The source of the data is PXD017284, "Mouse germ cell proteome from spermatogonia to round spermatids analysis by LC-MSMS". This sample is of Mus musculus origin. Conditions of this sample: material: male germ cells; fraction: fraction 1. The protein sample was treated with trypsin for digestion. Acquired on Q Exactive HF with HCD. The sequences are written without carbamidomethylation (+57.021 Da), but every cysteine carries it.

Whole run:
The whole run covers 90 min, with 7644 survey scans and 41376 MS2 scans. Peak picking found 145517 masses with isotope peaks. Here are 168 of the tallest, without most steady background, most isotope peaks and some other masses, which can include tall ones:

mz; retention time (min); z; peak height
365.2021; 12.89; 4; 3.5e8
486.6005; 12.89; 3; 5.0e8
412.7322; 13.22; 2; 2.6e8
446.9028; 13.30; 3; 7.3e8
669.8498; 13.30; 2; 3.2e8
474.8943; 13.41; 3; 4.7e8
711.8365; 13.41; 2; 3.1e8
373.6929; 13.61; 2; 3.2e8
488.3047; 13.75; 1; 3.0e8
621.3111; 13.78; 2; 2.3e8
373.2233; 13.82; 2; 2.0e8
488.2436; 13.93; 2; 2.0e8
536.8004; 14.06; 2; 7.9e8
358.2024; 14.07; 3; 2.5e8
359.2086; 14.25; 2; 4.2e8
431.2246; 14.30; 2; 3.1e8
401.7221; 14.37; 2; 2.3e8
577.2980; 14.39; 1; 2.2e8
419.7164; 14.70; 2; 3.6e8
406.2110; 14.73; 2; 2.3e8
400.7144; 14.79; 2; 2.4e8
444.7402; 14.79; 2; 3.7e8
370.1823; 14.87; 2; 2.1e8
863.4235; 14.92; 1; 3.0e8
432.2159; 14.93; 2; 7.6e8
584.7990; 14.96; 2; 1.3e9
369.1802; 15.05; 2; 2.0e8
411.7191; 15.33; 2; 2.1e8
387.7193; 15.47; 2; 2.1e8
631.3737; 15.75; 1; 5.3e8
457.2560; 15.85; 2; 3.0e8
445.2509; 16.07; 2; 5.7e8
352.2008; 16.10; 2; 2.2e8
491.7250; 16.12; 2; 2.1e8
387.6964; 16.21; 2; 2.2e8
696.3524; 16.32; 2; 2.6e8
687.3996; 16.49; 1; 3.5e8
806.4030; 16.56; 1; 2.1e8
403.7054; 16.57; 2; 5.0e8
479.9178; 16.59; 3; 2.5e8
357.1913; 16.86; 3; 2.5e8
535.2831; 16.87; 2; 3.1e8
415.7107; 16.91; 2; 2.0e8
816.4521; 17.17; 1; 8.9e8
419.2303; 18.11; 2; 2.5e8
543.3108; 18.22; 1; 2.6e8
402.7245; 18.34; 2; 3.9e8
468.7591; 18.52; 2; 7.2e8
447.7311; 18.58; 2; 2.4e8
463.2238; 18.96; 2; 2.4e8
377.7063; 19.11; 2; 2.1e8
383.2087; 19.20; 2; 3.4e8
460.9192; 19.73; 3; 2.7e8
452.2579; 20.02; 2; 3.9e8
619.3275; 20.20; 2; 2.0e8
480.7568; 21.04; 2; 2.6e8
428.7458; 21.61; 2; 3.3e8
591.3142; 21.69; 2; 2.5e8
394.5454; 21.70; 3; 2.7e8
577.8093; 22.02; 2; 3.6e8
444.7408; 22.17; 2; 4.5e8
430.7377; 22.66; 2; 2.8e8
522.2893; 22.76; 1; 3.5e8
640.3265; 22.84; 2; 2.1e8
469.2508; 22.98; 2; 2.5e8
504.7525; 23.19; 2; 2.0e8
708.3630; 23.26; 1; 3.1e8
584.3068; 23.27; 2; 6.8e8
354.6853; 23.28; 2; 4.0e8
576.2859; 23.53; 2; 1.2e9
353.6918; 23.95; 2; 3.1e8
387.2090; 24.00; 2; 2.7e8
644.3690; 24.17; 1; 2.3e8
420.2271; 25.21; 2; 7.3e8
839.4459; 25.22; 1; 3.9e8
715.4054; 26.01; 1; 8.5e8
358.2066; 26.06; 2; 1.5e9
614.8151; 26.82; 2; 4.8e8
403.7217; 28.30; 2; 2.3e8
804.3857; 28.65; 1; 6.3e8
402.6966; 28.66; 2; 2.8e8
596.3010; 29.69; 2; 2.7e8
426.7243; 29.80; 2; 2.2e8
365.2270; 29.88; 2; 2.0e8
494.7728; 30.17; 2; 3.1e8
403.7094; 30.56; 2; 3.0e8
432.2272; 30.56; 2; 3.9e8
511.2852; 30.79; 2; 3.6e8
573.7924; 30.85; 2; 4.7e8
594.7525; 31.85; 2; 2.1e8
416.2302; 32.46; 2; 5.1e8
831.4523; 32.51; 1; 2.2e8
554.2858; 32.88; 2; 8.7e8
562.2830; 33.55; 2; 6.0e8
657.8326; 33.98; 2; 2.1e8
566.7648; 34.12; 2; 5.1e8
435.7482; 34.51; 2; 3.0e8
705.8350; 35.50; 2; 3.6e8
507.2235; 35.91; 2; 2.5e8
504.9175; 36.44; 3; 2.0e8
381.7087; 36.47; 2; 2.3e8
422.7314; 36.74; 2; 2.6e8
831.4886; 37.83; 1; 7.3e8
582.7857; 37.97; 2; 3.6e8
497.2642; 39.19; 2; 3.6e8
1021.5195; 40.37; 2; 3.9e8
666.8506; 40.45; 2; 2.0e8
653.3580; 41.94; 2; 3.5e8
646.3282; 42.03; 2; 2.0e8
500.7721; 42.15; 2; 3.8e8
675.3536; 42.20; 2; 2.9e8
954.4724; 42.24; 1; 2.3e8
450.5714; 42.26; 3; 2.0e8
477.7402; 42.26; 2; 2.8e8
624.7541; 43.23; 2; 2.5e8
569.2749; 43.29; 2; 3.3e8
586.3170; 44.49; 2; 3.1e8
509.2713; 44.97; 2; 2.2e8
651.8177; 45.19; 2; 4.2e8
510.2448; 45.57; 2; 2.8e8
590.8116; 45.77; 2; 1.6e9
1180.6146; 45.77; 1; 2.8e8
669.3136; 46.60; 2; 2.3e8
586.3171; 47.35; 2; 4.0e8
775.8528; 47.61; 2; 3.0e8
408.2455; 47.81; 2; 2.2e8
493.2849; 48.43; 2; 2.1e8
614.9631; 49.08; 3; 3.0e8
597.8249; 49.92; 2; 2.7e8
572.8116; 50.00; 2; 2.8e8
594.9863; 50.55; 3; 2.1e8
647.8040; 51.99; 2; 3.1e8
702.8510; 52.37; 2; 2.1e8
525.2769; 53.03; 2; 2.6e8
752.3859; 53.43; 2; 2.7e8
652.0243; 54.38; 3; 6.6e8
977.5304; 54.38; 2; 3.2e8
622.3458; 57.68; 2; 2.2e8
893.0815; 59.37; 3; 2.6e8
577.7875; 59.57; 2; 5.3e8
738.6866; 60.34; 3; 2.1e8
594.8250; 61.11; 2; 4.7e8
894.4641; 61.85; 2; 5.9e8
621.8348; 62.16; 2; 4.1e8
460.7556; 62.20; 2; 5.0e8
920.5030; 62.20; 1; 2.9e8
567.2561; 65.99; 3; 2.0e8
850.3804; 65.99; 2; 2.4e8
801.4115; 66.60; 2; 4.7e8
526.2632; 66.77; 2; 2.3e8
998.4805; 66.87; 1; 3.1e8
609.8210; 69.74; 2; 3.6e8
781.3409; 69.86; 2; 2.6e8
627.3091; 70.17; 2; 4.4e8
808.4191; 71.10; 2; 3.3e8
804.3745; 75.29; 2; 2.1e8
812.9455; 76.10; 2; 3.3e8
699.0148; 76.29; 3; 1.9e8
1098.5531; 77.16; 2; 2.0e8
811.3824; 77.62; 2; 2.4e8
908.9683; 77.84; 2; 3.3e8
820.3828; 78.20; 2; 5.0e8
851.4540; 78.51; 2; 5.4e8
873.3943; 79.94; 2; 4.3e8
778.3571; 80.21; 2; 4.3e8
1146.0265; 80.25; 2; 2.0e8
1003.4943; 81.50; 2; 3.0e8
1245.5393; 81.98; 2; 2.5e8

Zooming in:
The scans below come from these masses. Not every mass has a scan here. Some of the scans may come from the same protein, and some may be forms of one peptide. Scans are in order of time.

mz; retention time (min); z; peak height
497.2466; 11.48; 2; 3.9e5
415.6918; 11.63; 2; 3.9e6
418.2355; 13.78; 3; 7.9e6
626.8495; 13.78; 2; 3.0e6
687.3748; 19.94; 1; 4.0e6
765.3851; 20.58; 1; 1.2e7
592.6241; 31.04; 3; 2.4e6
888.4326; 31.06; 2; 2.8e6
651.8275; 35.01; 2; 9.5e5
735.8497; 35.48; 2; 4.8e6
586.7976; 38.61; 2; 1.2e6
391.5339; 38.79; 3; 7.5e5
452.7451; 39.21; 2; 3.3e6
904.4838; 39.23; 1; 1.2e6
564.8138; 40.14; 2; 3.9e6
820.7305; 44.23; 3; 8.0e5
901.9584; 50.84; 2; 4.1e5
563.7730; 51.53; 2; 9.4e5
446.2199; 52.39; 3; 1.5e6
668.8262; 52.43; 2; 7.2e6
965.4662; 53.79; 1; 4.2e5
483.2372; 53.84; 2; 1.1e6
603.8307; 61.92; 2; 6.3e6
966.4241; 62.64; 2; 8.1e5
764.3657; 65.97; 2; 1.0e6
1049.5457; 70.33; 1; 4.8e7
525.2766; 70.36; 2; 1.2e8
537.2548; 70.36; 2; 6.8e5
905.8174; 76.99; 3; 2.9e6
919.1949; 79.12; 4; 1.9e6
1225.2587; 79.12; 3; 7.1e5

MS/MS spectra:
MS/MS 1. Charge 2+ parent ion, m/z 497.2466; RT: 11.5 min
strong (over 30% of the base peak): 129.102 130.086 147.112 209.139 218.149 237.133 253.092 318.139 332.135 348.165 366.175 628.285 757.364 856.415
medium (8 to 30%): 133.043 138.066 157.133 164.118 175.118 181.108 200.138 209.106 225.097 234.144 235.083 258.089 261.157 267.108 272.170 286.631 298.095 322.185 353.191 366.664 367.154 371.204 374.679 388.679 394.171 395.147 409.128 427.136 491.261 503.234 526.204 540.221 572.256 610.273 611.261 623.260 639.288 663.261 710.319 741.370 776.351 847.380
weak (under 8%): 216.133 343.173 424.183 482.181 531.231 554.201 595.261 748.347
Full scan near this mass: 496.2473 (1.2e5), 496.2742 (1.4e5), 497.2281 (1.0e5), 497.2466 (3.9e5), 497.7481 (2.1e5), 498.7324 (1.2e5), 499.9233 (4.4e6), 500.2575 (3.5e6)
Best candidate: HVEHCLAK - secure
Source protein: Isoform 2 of E3 ubiquitin-protein ligase Rnf220 (Rnf220, Q6PDX6-2) (or a close relative)
Peak assignments: y1-H2O = 129.10, y1-NH3 = 130.09, imm. C(cam) = 133.04, y1 = 147.11, y2-H2O = 200.14, a2 = 209.14, y2 = 218.15, b2 = 237.13, b5++ = 332.14, b3-H2O = 348.17, b3 = 366.18, b6++ = 388.68, internal-EHC-H2O = 409.13, internal-EHC = 427.14, y4 = 491.26, b4 = 503.23, internal-VEHC = 526.20, internal-EHCL = 540.22, b5 = 663.26, a6 = 748.35, y6 = 757.36, b6 = 776.35, b7 = 847.38

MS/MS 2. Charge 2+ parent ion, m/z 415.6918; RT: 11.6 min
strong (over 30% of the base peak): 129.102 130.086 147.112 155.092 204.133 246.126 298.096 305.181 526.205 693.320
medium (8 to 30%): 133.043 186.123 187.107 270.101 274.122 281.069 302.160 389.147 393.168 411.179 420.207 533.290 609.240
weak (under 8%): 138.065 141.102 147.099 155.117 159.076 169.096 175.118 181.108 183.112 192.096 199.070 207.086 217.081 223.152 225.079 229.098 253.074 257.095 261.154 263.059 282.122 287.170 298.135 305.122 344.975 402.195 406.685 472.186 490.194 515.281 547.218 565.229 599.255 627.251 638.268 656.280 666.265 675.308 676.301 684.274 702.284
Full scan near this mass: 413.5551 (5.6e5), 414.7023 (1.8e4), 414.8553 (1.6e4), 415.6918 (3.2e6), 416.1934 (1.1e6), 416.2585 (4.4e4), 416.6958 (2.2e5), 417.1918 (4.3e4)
Best candidate: HCLDTGK - secure
Source protein: Cyclin-dependent kinase 12 (Cdk12, Q14AX6)
Peak assignments: y1-H2O = 129.10, y1-NH3 = 130.09, imm. C(cam) = 133.04, y1 = 147.11, internal-TG = 159.08, y2-H2O = 186.12, y2-NH3 = 187.11, internal-DT-H2O = 199.07, y2 = 204.13, internal-DT = 217.08, internal-CL-CO = 246.13, a2 = 270.10, internal-CL = 274.12, y3-H2O = 287.17, b2 = 298.10, b5-H2O++ = 305.12, y3 = 305.18, internal-CLD = 389.15, b3-H2O = 393.17, y4-H2O = 402.20, parent-H2O++ = 406.69, b3 = 411.18, y4 = 420.21, internal-CLDT = 490.19, y5-H2O = 515.28, b4 = 526.21, y5 = 533.29, a5 = 599.26, b5-H2O = 609.24, b5 = 627.25, a6 = 656.28, b6-H2O = 666.27, y6-H2O = 675.31, b6 = 684.27, y6 = 693.32

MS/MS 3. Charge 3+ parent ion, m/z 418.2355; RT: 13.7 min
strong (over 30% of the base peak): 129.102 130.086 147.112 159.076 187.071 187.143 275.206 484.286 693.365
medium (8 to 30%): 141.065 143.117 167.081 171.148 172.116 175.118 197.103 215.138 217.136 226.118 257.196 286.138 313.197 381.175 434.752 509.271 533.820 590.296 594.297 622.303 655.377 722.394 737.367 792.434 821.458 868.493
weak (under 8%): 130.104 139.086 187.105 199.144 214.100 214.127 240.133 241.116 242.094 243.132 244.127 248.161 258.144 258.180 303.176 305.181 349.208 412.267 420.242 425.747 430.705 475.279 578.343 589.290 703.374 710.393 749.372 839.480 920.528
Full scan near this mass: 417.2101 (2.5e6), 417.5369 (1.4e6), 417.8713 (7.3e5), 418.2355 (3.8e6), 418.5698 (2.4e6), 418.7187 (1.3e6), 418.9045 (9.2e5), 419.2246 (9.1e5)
Best candidate: DAVVGRPPADKK - secure
Source protein: Atlastin-3 (Atl3, Q91YH5)
Peak assignments: y1-H2O = 129.10, y1-NH3 = 130.09, y1-H2O iso1 = 130.10, y1 = 147.11, a2 = 159.08, internal-VV-CO = 171.15, b2 = 187.07, y3-NH3++ = 187.11, internal-VV = 199.14, internal-GR = 214.13, internal-DK = 244.13, y2-H2O = 257.20, a3 = 258.14, y2-NH3 = 258.18, y2 = 275.21, b3 = 286.14, internal-VGR = 313.20, internal-PPAD = 381.18, internal-VVGR = 412.27, y8-H2O++ = 425.75, y8++ = 434.75, y9-H2O++ = 475.28, y9++ = 484.29, internal-PPADK = 509.27, y10++ = 533.82, y6 = 655.38, b8 = 792.43, y8 = 868.49

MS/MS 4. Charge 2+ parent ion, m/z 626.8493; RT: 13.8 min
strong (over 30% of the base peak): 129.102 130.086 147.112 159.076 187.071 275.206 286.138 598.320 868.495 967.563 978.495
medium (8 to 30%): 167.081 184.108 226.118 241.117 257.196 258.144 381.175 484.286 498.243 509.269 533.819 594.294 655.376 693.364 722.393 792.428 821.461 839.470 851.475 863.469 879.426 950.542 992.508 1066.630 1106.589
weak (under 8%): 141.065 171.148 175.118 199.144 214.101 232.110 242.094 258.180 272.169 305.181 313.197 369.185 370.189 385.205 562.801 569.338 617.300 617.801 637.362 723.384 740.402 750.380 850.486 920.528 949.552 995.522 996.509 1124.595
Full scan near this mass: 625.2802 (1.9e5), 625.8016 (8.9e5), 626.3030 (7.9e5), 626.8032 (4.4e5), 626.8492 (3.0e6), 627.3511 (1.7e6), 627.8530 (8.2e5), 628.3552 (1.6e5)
Same neutral mass as scan 3, at another charge and at about the same time. The peaks in common include scan 3's b3, b8, y1, y2, y6, y8, y9++ and y10++.
Best candidate: DAVVGRPPADKK - secure
Source protein: Atlastin-3 (Atl3, Q91YH5)
Peak assignments: y1-H2O = 129.10, y1-NH3 = 130.09, y1 = 147.11, a2 = 159.08, internal-VV-CO = 171.15, b2 = 187.07, internal-VV = 199.14, y2-H2O = 257.20, a3 = 258.14, y2-NH3 = 258.18, y2 = 275.21, b3 = 286.14, internal-VGR = 313.20, internal-PPAD = 381.18, b4 = 385.21, y9++ = 484.29, internal-PPADK = 509.27, y10++ = 533.82, y11++ = 569.34, y6-H2O = 637.36, y6 = 655.38, b8 = 792.43, y8-H2O = 850.49, y8-NH3 = 851.48, b9 = 863.47, y8 = 868.50, y9-H2O = 949.55, y9-NH3 = 950.54, y9 = 967.56, b10 = 978.50, y10 = 1066.63, b11 = 1106.59

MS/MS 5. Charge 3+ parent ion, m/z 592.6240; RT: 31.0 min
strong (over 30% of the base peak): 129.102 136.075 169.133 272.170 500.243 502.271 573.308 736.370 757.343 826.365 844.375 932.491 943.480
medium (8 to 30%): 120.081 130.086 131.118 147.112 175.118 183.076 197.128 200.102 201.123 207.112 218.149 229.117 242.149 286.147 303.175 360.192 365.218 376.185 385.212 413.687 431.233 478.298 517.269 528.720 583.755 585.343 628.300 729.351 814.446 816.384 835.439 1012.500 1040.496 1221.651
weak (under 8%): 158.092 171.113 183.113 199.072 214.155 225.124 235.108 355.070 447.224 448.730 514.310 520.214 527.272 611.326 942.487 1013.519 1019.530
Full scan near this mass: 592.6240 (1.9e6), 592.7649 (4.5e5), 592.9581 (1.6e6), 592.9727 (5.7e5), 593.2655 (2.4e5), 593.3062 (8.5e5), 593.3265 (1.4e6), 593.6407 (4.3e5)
Best candidate: RLDDQESPVYAAQQR - secure
Source protein: Paired amphipathic helix protein Sin3a (Sin3a, Q60520)
Peak assignments: imm. Y = 136.08, y1-NH3 = 158.09, internal-PV-CO = 169.13, y1 = 175.12, internal-PV = 197.13, internal-AQ = 200.10, internal-LD-CO = 201.12, internal-YA-CO = 207.11, internal-LD = 229.12, internal-YA = 235.11, y2-NH3 = 286.15, y2 = 303.18, internal-PVY = 360.19, b7-H2O++ = 413.69, y3 = 431.23, internal-SPVY = 447.22, b4 = 500.24, y4 = 502.27, y5 = 573.31, b5 = 628.30, a6 = 729.35, y6 = 736.37, b6 = 757.34, a7 = 816.38, b7-H2O = 826.37, y7 = 835.44, b7 = 844.38, y8 = 932.49, a9 = 1012.50, y9 = 1019.53, b9 = 1040.50

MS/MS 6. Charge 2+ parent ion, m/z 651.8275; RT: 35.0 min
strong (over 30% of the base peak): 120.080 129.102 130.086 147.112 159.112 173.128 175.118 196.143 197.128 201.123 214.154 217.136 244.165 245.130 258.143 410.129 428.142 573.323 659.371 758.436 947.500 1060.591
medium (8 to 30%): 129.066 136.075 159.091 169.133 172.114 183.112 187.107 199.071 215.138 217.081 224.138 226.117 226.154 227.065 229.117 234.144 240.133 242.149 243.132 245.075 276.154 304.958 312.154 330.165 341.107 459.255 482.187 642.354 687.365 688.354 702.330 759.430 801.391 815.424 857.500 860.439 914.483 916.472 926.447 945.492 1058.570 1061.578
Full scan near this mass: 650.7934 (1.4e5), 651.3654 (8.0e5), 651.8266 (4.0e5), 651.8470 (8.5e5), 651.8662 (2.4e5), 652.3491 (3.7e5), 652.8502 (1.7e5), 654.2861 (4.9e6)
Best candidate: EDNSVVSLSQPK - secure
Source protein: Transitional endoplasmic reticulum ATPase (Vcp, Q01853)
Peak assignments: y1-H2O = 129.10, y1-NH3 = 130.09, y1 = 147.11, a2 = 217.08, y2-H2O = 226.15, b2-H2O = 227.07, y2 = 244.17, b2 = 245.08, b3-H2O = 341.11, b4-H2O = 428.14, y4 = 459.26, y6 = 659.37, y7 = 758.44, y8 = 857.50, y10 = 1058.57

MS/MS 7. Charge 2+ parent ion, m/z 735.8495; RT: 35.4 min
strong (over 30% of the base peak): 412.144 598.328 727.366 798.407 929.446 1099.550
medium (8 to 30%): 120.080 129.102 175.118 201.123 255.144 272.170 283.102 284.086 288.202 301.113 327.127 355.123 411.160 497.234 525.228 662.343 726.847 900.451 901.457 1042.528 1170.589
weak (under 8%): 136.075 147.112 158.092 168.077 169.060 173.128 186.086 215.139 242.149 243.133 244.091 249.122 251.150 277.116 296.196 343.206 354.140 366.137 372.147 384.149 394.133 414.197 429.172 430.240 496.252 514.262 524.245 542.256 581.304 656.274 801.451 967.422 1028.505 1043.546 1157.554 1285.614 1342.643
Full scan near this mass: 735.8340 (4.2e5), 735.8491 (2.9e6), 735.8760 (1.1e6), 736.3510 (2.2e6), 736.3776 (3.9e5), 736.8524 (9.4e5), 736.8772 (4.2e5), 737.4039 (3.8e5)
Best candidate: QGDAGIMAEPASAPR - secure
Source protein: Uncharacterized protein C9orf40 homolog (Q8VCE4)
Peak assignments: a2 = 158.09, b2-H2O = 168.08, b2-NH3 = 169.06, y1 = 175.12, b2 = 186.09, internal-AGI = 242.15, internal-GDA = 244.09, y2-NH3 = 255.14, y2 = 272.17, b3-H2O = 283.10, b3-NH3 = 284.09, b3 = 301.11, y3 = 343.21, b4-H2O = 354.14, b4-NH3 = 355.12, b4 = 372.15, b5-H2O = 411.16, b5-NH3 = 412.14, b5 = 429.17, y4 = 430.24, a6 = 514.26, b6-H2O = 524.25, b6-NH3 = 525.23, b6 = 542.26, y6-NH3 = 581.30, y6 = 598.33, b7-NH3 = 656.27, parent-H2O++ = 726.85, y7 = 727.37, y8 = 798.41, y9 = 929.45, y10 = 1042.53, y11 = 1099.55, y12 = 1170.59, y13 = 1285.61, y14 = 1342.64

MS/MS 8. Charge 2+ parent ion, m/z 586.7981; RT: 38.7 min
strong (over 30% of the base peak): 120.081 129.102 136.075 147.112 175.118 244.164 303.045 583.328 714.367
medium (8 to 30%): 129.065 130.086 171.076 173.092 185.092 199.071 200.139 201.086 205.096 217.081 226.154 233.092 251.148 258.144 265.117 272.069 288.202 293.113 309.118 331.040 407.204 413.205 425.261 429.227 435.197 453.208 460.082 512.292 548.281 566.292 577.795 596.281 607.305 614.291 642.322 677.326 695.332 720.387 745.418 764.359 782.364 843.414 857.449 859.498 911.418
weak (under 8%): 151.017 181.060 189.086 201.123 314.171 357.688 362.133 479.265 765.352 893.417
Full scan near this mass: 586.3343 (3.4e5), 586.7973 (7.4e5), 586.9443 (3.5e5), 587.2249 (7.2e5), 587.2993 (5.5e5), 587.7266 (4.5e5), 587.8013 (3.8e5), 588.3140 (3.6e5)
Best candidate: ESVHLESFPK - secure
Source protein: Paired amphipathic helix protein Sin3a (Sin3a, Q60520)
Peak assignments: imm. F = 120.08, y1-H2O = 129.10, y1-NH3 = 130.09, y1 = 147.11, a2 = 189.09, b2-H2O = 199.07, b2 = 217.08, y2-H2O = 226.15, y2 = 244.16, y7++ = 429.23, b4-H2O = 435.20, b4 = 453.21, b5-H2O = 548.28, b5 = 566.29, parent-H2O++ = 577.80, y5 = 607.31, b6-H2O = 677.33, b6 = 695.33, y6 = 720.39, b7-H2O = 764.36, b7 = 782.36, y7 = 857.45, b8-H2O = 911.42

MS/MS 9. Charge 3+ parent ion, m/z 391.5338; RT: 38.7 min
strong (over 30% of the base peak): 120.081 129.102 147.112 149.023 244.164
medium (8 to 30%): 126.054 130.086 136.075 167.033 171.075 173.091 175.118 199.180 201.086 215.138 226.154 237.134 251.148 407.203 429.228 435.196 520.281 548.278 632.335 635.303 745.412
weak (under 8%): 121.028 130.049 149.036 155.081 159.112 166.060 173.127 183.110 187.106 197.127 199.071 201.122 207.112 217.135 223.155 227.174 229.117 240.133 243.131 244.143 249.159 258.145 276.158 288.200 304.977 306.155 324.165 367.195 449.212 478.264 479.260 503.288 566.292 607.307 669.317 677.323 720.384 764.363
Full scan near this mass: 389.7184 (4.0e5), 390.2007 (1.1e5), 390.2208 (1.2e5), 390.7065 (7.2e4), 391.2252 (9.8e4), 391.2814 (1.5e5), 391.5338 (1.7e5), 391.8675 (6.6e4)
The same neutral mass as scan 8, at another charge and at about the same time. The peaks in common include scan 8's b5, y1, y2, y5, y6 and y7++.
Best candidate: ESVHLESFPK - secure
Source protein: Paired amphipathic helix protein Sin3a (Sin3a, Q60520)
Peak assignments: imm. F = 120.08, y1-H2O = 129.10, y1-NH3 = 130.09, y1 = 147.11, b2-H2O = 199.07, y2-H2O = 226.15, y2 = 244.16, internal-SVH-H2O = 306.16, internal-SVH = 324.17, y7++ = 429.23, b4-H2O = 435.20, y4 = 478.26, internal-VHLE = 479.26, b5-H2O = 548.28, b5 = 566.29, y5 = 607.31, b6-H2O = 677.32, y6 = 720.38

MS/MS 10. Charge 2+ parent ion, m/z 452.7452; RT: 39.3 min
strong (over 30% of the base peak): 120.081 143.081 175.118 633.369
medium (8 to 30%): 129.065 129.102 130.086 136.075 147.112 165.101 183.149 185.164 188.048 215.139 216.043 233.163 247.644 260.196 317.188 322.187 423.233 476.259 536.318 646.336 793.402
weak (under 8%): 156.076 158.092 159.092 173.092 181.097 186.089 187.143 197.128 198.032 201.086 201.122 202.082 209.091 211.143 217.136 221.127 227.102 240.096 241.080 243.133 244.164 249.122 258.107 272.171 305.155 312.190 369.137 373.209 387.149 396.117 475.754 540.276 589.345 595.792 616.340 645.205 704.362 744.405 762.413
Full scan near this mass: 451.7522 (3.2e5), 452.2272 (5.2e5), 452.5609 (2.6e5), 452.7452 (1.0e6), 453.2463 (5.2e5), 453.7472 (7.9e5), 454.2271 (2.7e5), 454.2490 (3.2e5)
Best candidate: AAEPLTFR - secure
Source protein: Uncharacterized protein C9orf40 homolog (Q8VCE4)
Peak assignments: imm. F = 120.08, b2 = 143.08, y1-NH3 = 158.09, internal-AE-CO = 173.09, y1 = 175.12, internal-PL-CO = 183.15, internal-LT-CO = 187.14, internal-LT-H2O = 197.13, internal-AE = 201.09, internal-EP-H2O = 209.09, internal-PL = 211.14, internal-LT = 215.14, internal-TF-CO = 221.13, internal-EP = 227.10, internal-TF = 249.12, internal-PLT = 312.19, y5++ = 317.19, y2 = 322.19, y3 = 423.23, y4 = 536.32, y5-NH3 = 616.34, y5 = 633.37, y6-H2O = 744.41, y6 = 762.41

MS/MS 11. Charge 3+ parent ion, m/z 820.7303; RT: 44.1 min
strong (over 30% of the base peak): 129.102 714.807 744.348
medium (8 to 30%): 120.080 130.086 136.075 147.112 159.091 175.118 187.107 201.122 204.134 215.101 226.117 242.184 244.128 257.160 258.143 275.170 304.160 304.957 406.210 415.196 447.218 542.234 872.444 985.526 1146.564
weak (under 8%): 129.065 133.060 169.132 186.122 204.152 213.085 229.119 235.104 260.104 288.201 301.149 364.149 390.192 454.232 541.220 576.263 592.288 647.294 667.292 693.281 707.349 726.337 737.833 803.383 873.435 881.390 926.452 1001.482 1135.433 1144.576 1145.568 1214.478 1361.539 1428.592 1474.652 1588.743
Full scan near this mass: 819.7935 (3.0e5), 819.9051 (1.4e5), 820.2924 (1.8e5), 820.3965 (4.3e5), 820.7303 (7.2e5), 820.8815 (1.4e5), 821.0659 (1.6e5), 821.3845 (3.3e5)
Best candidate: DVDKGTQHSDMFLLKPAEGGEGK as its M+1 isotope - secure
Source protein: Kelch domain-containing protein 4 (Klhdc4, Q921I2)
Peak assignments: imm. F = 120.08, y1-H2O = 129.10, y1-NH3 = 130.09, y1 = 147.11, y2-H2O = 186.12, a2 = 187.11, y2 = 204.13, b2 = 215.10, internal-DKG = 301.15, y4 = 390.19, y5 = 447.22, internal-PAEGGE = 541.22, b10++ = 542.23, y6 = 576.26, y7 = 647.29, b7-H2O = 726.34, b13++ = 737.83, b7 = 744.35, y9 = 872.44, y10 = 985.53, y19++ = 1001.48, b13 = 1474.65

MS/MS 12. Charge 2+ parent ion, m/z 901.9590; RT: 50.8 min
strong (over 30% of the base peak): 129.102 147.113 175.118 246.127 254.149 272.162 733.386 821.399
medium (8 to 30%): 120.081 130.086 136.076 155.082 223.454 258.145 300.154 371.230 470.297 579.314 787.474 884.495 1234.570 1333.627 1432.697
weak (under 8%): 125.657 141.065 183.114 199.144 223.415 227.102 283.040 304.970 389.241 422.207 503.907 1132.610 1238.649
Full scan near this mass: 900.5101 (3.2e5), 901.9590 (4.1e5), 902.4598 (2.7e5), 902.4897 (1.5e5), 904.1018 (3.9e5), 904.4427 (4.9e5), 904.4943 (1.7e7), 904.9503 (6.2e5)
Best candidate: ATVVVVEDEQPGPSTFK - probable
Source protein: SWI/SNF-related matrix-associated actin-dependent regulator of chromatin subfamily A member 1 (Smarca1, Q6PGB8)
Peak assignments: imm. F = 120.08, y1-H2O = 129.10, y1-NH3 = 130.09, y1 = 147.11, b2-H2O = 155.08, internal-VV = 199.14, b3-H2O = 254.15, b3 = 272.16, b4 = 371.23, b5 = 470.30, y5 = 579.31, y7 = 733.39, y11 = 1234.57, y12 = 1333.63, y13 = 1432.70

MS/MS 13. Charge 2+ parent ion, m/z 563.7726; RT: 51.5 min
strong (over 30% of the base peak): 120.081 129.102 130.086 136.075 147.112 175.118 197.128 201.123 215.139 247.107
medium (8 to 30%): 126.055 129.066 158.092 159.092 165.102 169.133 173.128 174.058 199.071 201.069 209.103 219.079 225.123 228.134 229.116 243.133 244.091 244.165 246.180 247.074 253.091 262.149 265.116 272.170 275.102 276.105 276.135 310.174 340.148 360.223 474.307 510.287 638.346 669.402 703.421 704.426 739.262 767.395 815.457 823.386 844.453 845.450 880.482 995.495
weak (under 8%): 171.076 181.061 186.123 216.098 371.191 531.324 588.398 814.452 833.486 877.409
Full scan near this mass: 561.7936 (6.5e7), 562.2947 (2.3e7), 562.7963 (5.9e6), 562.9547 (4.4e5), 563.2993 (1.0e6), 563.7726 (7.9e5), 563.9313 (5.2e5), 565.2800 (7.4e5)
Best candidate: MDLEQSLYK - secure
Source protein: SWI/SNF-related matrix-associated actin-dependent regulator of chromatin subfamily A member 1 (Smarca1, Q6PGB8)
Peak assignments: y1-H2O = 129.10, y1-NH3 = 130.09, imm. Y = 136.08, y1 = 147.11, a2 = 219.08, b2 = 247.07, y2 = 310.17, internal-LEQ = 371.19, y4 = 510.29, y5 = 638.35, y6 = 767.40, y7 = 880.48, y8 = 995.50

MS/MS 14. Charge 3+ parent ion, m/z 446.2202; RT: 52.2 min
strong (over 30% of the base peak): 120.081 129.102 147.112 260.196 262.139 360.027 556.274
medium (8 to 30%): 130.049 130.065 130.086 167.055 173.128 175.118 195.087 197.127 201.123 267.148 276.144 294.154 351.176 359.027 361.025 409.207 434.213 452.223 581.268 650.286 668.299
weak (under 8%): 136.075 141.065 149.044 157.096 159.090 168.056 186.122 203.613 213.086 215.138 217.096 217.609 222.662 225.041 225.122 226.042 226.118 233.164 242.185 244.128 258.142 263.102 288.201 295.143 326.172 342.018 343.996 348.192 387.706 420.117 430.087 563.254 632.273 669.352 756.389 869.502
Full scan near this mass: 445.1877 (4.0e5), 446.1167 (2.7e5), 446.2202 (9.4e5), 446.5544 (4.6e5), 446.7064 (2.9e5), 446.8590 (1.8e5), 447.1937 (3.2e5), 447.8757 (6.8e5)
Best candidate: HGVGTESLFFDK - secure
Source protein: Paired amphipathic helix protein Sin3a (Sin3a, Q60520)
Peak assignments: imm. F = 120.08, y1-H2O = 129.10, y1-NH3 = 130.09, y1 = 147.11, internal-GV = 157.10, internal-SL-CO = 173.13, b2 = 195.09, internal-SL = 201.12, b5-H2O++ = 217.61, y2-H2O = 244.13, internal-VGT = 258.14, y2 = 262.14, internal-FD = 263.10, internal-FF-CO = 267.15, b3-H2O = 276.14, b3 = 294.15, internal-FF = 295.14, internal-SLF = 348.19, b4 = 351.18, y3 = 409.21, b5-H2O = 434.21, b5 = 452.22, y4 = 556.27, b6-H2O = 563.25, b6 = 581.27, b7-H2O = 650.29, b7 = 668.30, y5 = 669.35, y6 = 756.39

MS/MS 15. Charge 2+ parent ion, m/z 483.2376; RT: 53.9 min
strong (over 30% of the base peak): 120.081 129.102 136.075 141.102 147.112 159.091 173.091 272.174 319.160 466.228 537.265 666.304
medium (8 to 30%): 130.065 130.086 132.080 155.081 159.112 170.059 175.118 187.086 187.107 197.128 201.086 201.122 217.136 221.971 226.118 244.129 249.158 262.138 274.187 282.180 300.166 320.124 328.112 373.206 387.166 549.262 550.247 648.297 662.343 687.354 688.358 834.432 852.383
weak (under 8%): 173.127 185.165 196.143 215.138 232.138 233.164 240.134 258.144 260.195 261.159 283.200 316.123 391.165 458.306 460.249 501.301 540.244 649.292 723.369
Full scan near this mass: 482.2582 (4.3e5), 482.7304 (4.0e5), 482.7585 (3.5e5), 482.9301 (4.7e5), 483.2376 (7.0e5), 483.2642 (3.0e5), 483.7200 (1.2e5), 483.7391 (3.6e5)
Best candidate: LWEAFGDK - secure
Source protein: Autophagy-related protein 16-1 (Atg16l1, Q8C0J2)
Peak assignments: imm. F = 120.08, y1-H2O = 129.10, y1-NH3 = 130.09, y1 = 147.11, imm. W = 159.09, y2-H2O = 244.13, y2 = 262.14, a2 = 272.17, b2 = 300.17, y3 = 319.16, internal-FGD = 320.12, internal-WEA = 387.17, y4 = 466.23, y5 = 537.27, y6-H2O = 648.30, y6 = 666.30, y7 = 852.38

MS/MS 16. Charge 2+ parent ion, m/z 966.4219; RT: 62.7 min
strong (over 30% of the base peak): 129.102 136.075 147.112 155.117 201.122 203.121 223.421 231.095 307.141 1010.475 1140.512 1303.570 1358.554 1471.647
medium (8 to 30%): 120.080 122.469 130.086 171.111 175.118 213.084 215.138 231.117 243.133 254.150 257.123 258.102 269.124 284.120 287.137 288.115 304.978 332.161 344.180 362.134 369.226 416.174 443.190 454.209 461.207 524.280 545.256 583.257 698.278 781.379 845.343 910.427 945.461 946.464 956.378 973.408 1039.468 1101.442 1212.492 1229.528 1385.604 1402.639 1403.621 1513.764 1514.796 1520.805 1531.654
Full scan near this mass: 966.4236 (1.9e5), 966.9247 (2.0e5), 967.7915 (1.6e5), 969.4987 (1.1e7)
Best candidate: VMTELEQQQFDEFCK - secure
Source protein: Small vasohibin-binding protein (Svbp, Q99LQ4)
Peak assignments: imm. F = 120.08, y1-H2O = 129.10, y1-NH3 = 130.09, y1 = 147.11, a2 = 203.12, b2 = 231.12, y2 = 307.14, b3 = 332.16, internal-TEL = 344.18, internal-MTE = 362.13, b4-H2O = 443.19, y3 = 454.21, b4 = 461.21, y4 = 583.26, y5 = 698.28, y6 = 845.34, y7-NH3 = 956.38, y7 = 973.41, y9-NH3 = 1212.49, y9 = 1229.53, y10 = 1358.55, y11 = 1471.65

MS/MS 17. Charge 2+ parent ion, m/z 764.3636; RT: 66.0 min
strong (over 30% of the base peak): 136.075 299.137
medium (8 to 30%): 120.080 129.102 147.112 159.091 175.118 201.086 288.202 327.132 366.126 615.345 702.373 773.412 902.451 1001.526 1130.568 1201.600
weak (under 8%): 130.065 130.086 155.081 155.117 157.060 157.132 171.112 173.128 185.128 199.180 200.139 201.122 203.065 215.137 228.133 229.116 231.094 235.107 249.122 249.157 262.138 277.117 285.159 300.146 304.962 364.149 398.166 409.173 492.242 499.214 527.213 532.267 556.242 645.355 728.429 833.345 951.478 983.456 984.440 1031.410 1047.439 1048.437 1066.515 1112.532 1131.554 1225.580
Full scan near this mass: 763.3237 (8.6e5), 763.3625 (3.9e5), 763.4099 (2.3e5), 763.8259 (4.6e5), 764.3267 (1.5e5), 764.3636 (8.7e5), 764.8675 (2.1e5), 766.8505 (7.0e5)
Best candidate: YYAEVEAGIEDLR - secure
Source protein: Exocyst complex component 2 (Exoc2, Q9D4H1)
Peak assignments: imm. Y = 136.08, internal-GI = 171.11, y1 = 175.12, internal-AE = 201.09, internal-EV-CO = 201.12, internal-EV = 229.12, internal-YA = 235.11, y2 = 288.20, a2 = 299.14, b2 = 327.13, internal-YAE = 364.15, b3 = 398.17, a4 = 499.21, b4 = 527.21, y4 = 532.27, y5 = 645.36, y6 = 702.37, y7 = 773.41, y8 = 902.45, y9 = 1001.53, y10 = 1130.57, y11 = 1201.60

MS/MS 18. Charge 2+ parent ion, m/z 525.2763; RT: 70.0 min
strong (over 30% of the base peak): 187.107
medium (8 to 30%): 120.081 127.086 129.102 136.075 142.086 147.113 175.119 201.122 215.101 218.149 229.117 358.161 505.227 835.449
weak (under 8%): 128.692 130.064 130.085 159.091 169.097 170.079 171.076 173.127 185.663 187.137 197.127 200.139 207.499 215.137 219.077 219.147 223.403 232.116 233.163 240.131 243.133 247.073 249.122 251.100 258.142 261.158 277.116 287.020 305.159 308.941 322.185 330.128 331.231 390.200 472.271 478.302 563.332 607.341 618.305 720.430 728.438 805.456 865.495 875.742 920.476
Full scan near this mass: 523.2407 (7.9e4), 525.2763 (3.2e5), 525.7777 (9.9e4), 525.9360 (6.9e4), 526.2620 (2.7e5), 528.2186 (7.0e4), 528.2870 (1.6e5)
Best candidate: DVDLEFLAK - secure
Source protein: Transitional endoplasmic reticulum ATPase (Vcp, Q01853)
Peak assignments: imm. F = 120.08, y1-H2O = 129.10, y1-NH3 = 130.09, y1 = 147.11, a2 = 187.11, y2-H2O = 200.14, y2-NH3 = 201.12, b2 = 215.10, internal-LE-CO = 215.14, y2 = 218.15, internal-DL = 229.12, internal-FL-CO = 233.16, internal-LE = 243.13, internal-EF-CO = 249.12, internal-FL = 261.16, internal-EF = 277.12, b3 = 330.13, y3 = 331.23, internal-DLE = 358.16, internal-LEF = 390.20, y4 = 478.30, internal-DLEF = 505.23, y5 = 607.34, y6 = 720.43, y7 = 835.45

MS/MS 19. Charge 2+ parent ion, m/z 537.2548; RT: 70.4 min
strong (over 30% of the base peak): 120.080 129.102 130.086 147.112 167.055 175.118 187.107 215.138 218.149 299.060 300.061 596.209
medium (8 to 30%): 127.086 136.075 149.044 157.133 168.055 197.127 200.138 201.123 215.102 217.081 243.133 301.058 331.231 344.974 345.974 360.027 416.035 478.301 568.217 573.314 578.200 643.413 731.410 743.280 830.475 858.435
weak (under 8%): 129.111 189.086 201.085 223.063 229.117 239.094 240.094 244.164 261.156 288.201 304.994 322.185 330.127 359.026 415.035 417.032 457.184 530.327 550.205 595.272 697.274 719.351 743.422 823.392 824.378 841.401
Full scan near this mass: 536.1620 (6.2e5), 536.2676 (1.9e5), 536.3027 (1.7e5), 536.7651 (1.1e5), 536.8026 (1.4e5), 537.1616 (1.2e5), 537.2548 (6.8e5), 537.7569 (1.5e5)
Against scan 18, the neutral mass is about 23.96 Da heavier. Shared peaks include that scan's b2, b3, y1, y2, y3 and y4.
Best candidate: DVDLEFLAK plus an aluminium ion in place of three protons (+23.958 Da), site not determined - probable
Source protein: Transitional endoplasmic reticulum ATPase (Vcp, Q01853)
Peak assignments: imm. F = 120.08, y1-H2O = 129.10, y1-NH3 = 130.09, y1 = 147.11, a2 = 187.11, y2-H2O = 200.14, y2-NH3 = 201.12, b2 = 215.10, y2 = 218.15, internal-DL = 229.12, internal-FL = 261.16, b3 = 330.13, y3 = 331.23, y4 = 478.30, a5 = 568.22, b5-H2O = 578.20, b5 = 596.21, b6 = 743.28, y7-H2O = 841.40

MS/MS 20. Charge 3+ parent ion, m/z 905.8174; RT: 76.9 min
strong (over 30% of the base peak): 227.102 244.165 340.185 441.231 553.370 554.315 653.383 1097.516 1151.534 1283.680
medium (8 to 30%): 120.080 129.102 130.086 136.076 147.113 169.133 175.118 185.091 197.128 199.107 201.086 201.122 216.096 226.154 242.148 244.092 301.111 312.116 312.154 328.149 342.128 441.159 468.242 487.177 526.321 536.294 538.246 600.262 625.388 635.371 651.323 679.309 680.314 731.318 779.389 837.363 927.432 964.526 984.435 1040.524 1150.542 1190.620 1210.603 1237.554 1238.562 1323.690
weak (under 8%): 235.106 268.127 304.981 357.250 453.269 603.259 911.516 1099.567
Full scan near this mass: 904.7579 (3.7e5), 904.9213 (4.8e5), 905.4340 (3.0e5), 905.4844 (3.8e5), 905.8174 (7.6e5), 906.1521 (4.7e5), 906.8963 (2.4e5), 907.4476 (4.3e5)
Best candidate: no peptide assigned

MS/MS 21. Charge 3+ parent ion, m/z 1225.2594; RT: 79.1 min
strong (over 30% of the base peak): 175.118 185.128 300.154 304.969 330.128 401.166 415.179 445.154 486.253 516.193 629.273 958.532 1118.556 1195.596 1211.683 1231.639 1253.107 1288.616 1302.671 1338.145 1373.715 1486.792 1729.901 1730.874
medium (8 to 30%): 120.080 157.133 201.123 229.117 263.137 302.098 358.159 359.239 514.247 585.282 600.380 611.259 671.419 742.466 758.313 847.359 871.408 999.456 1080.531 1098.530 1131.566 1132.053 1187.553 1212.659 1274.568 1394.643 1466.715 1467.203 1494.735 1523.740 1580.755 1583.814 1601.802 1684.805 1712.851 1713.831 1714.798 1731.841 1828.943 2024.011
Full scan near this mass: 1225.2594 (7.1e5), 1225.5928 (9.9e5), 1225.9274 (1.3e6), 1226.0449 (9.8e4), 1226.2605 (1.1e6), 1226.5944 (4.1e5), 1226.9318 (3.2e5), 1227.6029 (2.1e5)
Best candidate: LADDVDLEQVAN[+0.9840]ETHGHVGADLAALCSEAALQAIR - probable
Source protein: Transitional endoplasmic reticulum ATPase (Vcp, Q01853)
Peak assignments: a2 = 157.13, y1 = 175.12, b2 = 185.13, internal-DL-CO = 201.12, internal-DL = 229.12, b3 = 300.15, internal-ADD = 302.10, internal-DDV = 330.13, internal-DLE = 358.16, y3 = 359.24, internal-ADDV = 401.17, b4 = 415.18, internal-DDVD = 445.15, a5 = 486.25, b5 = 514.25, y5 = 600.38, b6-H2O = 611.26, b6 = 629.27, y6 = 671.42, y7 = 742.47, b8 = 871.41, y9 = 958.53, b9 = 999.46, b10-H2O = 1080.53, b10 = 1098.53, y10 = 1118.56, y23++ = 1195.60, y11 = 1231.64, y24++ = 1253.11, y25++ = 1288.62, y12 = 1302.67, y26++ = 1338.15, y13 = 1373.72, y28++ = 1466.72, y14 = 1486.79, y30++ = 1580.76, y15-H2O = 1583.81, y15 = 1601.80, b33-H2O++ = 1684.81, y17-NH3 = 1712.85, y17 = 1729.90, y18 = 1828.94

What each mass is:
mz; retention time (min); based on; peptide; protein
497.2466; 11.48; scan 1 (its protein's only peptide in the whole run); HVEHCLAK; Rnf220 (or a close relative) (rests on one peptide)
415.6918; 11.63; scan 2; HCLDTGK; Cdk12
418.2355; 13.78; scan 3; DAVVGRPPADKK; Atl3
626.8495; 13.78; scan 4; DAVVGRPPADKK; Atl3
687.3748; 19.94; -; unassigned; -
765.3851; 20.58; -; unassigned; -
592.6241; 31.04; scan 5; RLDDQESPVYAAQQR; Sin3a
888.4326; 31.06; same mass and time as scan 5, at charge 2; RLDDQESPVYAAQQR; Sin3a
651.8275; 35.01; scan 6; EDNSVVSLSQPK; Vcp
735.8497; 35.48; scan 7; QGDAGIMAEPASAPR; Uncharacterized protein C9orf40 homolog (Q8VCE4)
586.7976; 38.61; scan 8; ESVHLESFPK; Sin3a
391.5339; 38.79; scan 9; ESVHLESFPK; Sin3a
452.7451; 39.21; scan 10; AAEPLTFR; Uncharacterized protein C9orf40 homolog (Q8VCE4)
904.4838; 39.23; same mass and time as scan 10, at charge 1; AAEPLTFR; Uncharacterized protein C9orf40 homolog (Q8VCE4)
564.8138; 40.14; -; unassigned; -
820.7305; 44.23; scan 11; DVDKGTQHSDMFLLKPAEGGEGK as its M+1 isotope; Klhdc4
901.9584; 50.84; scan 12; ATVVVVEDEQPGPSTFK; Smarca1
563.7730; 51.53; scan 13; MDLEQSLYK; Smarca1
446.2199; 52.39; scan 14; HGVGTESLFFDK; Sin3a
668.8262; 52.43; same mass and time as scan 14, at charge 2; HGVGTESLFFDK; Sin3a
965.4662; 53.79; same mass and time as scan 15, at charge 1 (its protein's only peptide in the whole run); LWEAFGDK; Atg16l1 (rests on one peptide)
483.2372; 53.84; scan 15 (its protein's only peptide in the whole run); LWEAFGDK; Atg16l1 (rests on one peptide)
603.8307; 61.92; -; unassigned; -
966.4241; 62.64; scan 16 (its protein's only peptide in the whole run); VMTELEQQQFDEFCK; Svbp (rests on one peptide)
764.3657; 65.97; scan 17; YYAEVEAGIEDLR; Exoc2
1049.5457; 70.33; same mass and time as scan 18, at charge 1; DVDLEFLAK; Vcp
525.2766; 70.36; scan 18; DVDLEFLAK; Vcp
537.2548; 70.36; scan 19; DVDLEFLAK + an aluminium ion in place of three protons (+23.958 Da) (site open); Vcp
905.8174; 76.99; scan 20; unassigned; -
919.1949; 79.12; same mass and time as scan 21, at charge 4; LADDVDLEQVAN[+0.9840]ETHGHVGADLAALCSEAALQAIR; Vcp
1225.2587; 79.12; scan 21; LADDVDLEQVAN[+0.9840]ETHGHVGADLAALCSEAALQAIR; Vcp

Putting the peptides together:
- Scans 5, 8, 9 and 14: 3 peptides of Paired amphipathic helix protein Sin3a (Sin3a, Q60520). These scans cover residues 4-18, 459-470 and 527-536 of its 1274 residues.
- Scans 6, 18, 19 and 21: 3 peptides of Transitional endoplasmic reticulum ATPase (Vcp, Q01853). These scans cover residues 34-45, 390-424 and 669-677 of its 806 residues.
- Scans 7 and 10: 2 peptides of Uncharacterized protein C9orf40 homolog (Q8VCE4). These scans cover residues 6-13 and 44-58 of its 163 residues.
- Scans 12 and 13: 2 peptides of SWI/SNF-related matrix-associated actin-dependent regulator of chromatin subfamily A member 1 (Smarca1, Q6PGB8). These scans cover residues 19-35 and 712-720 of its 1046 residues.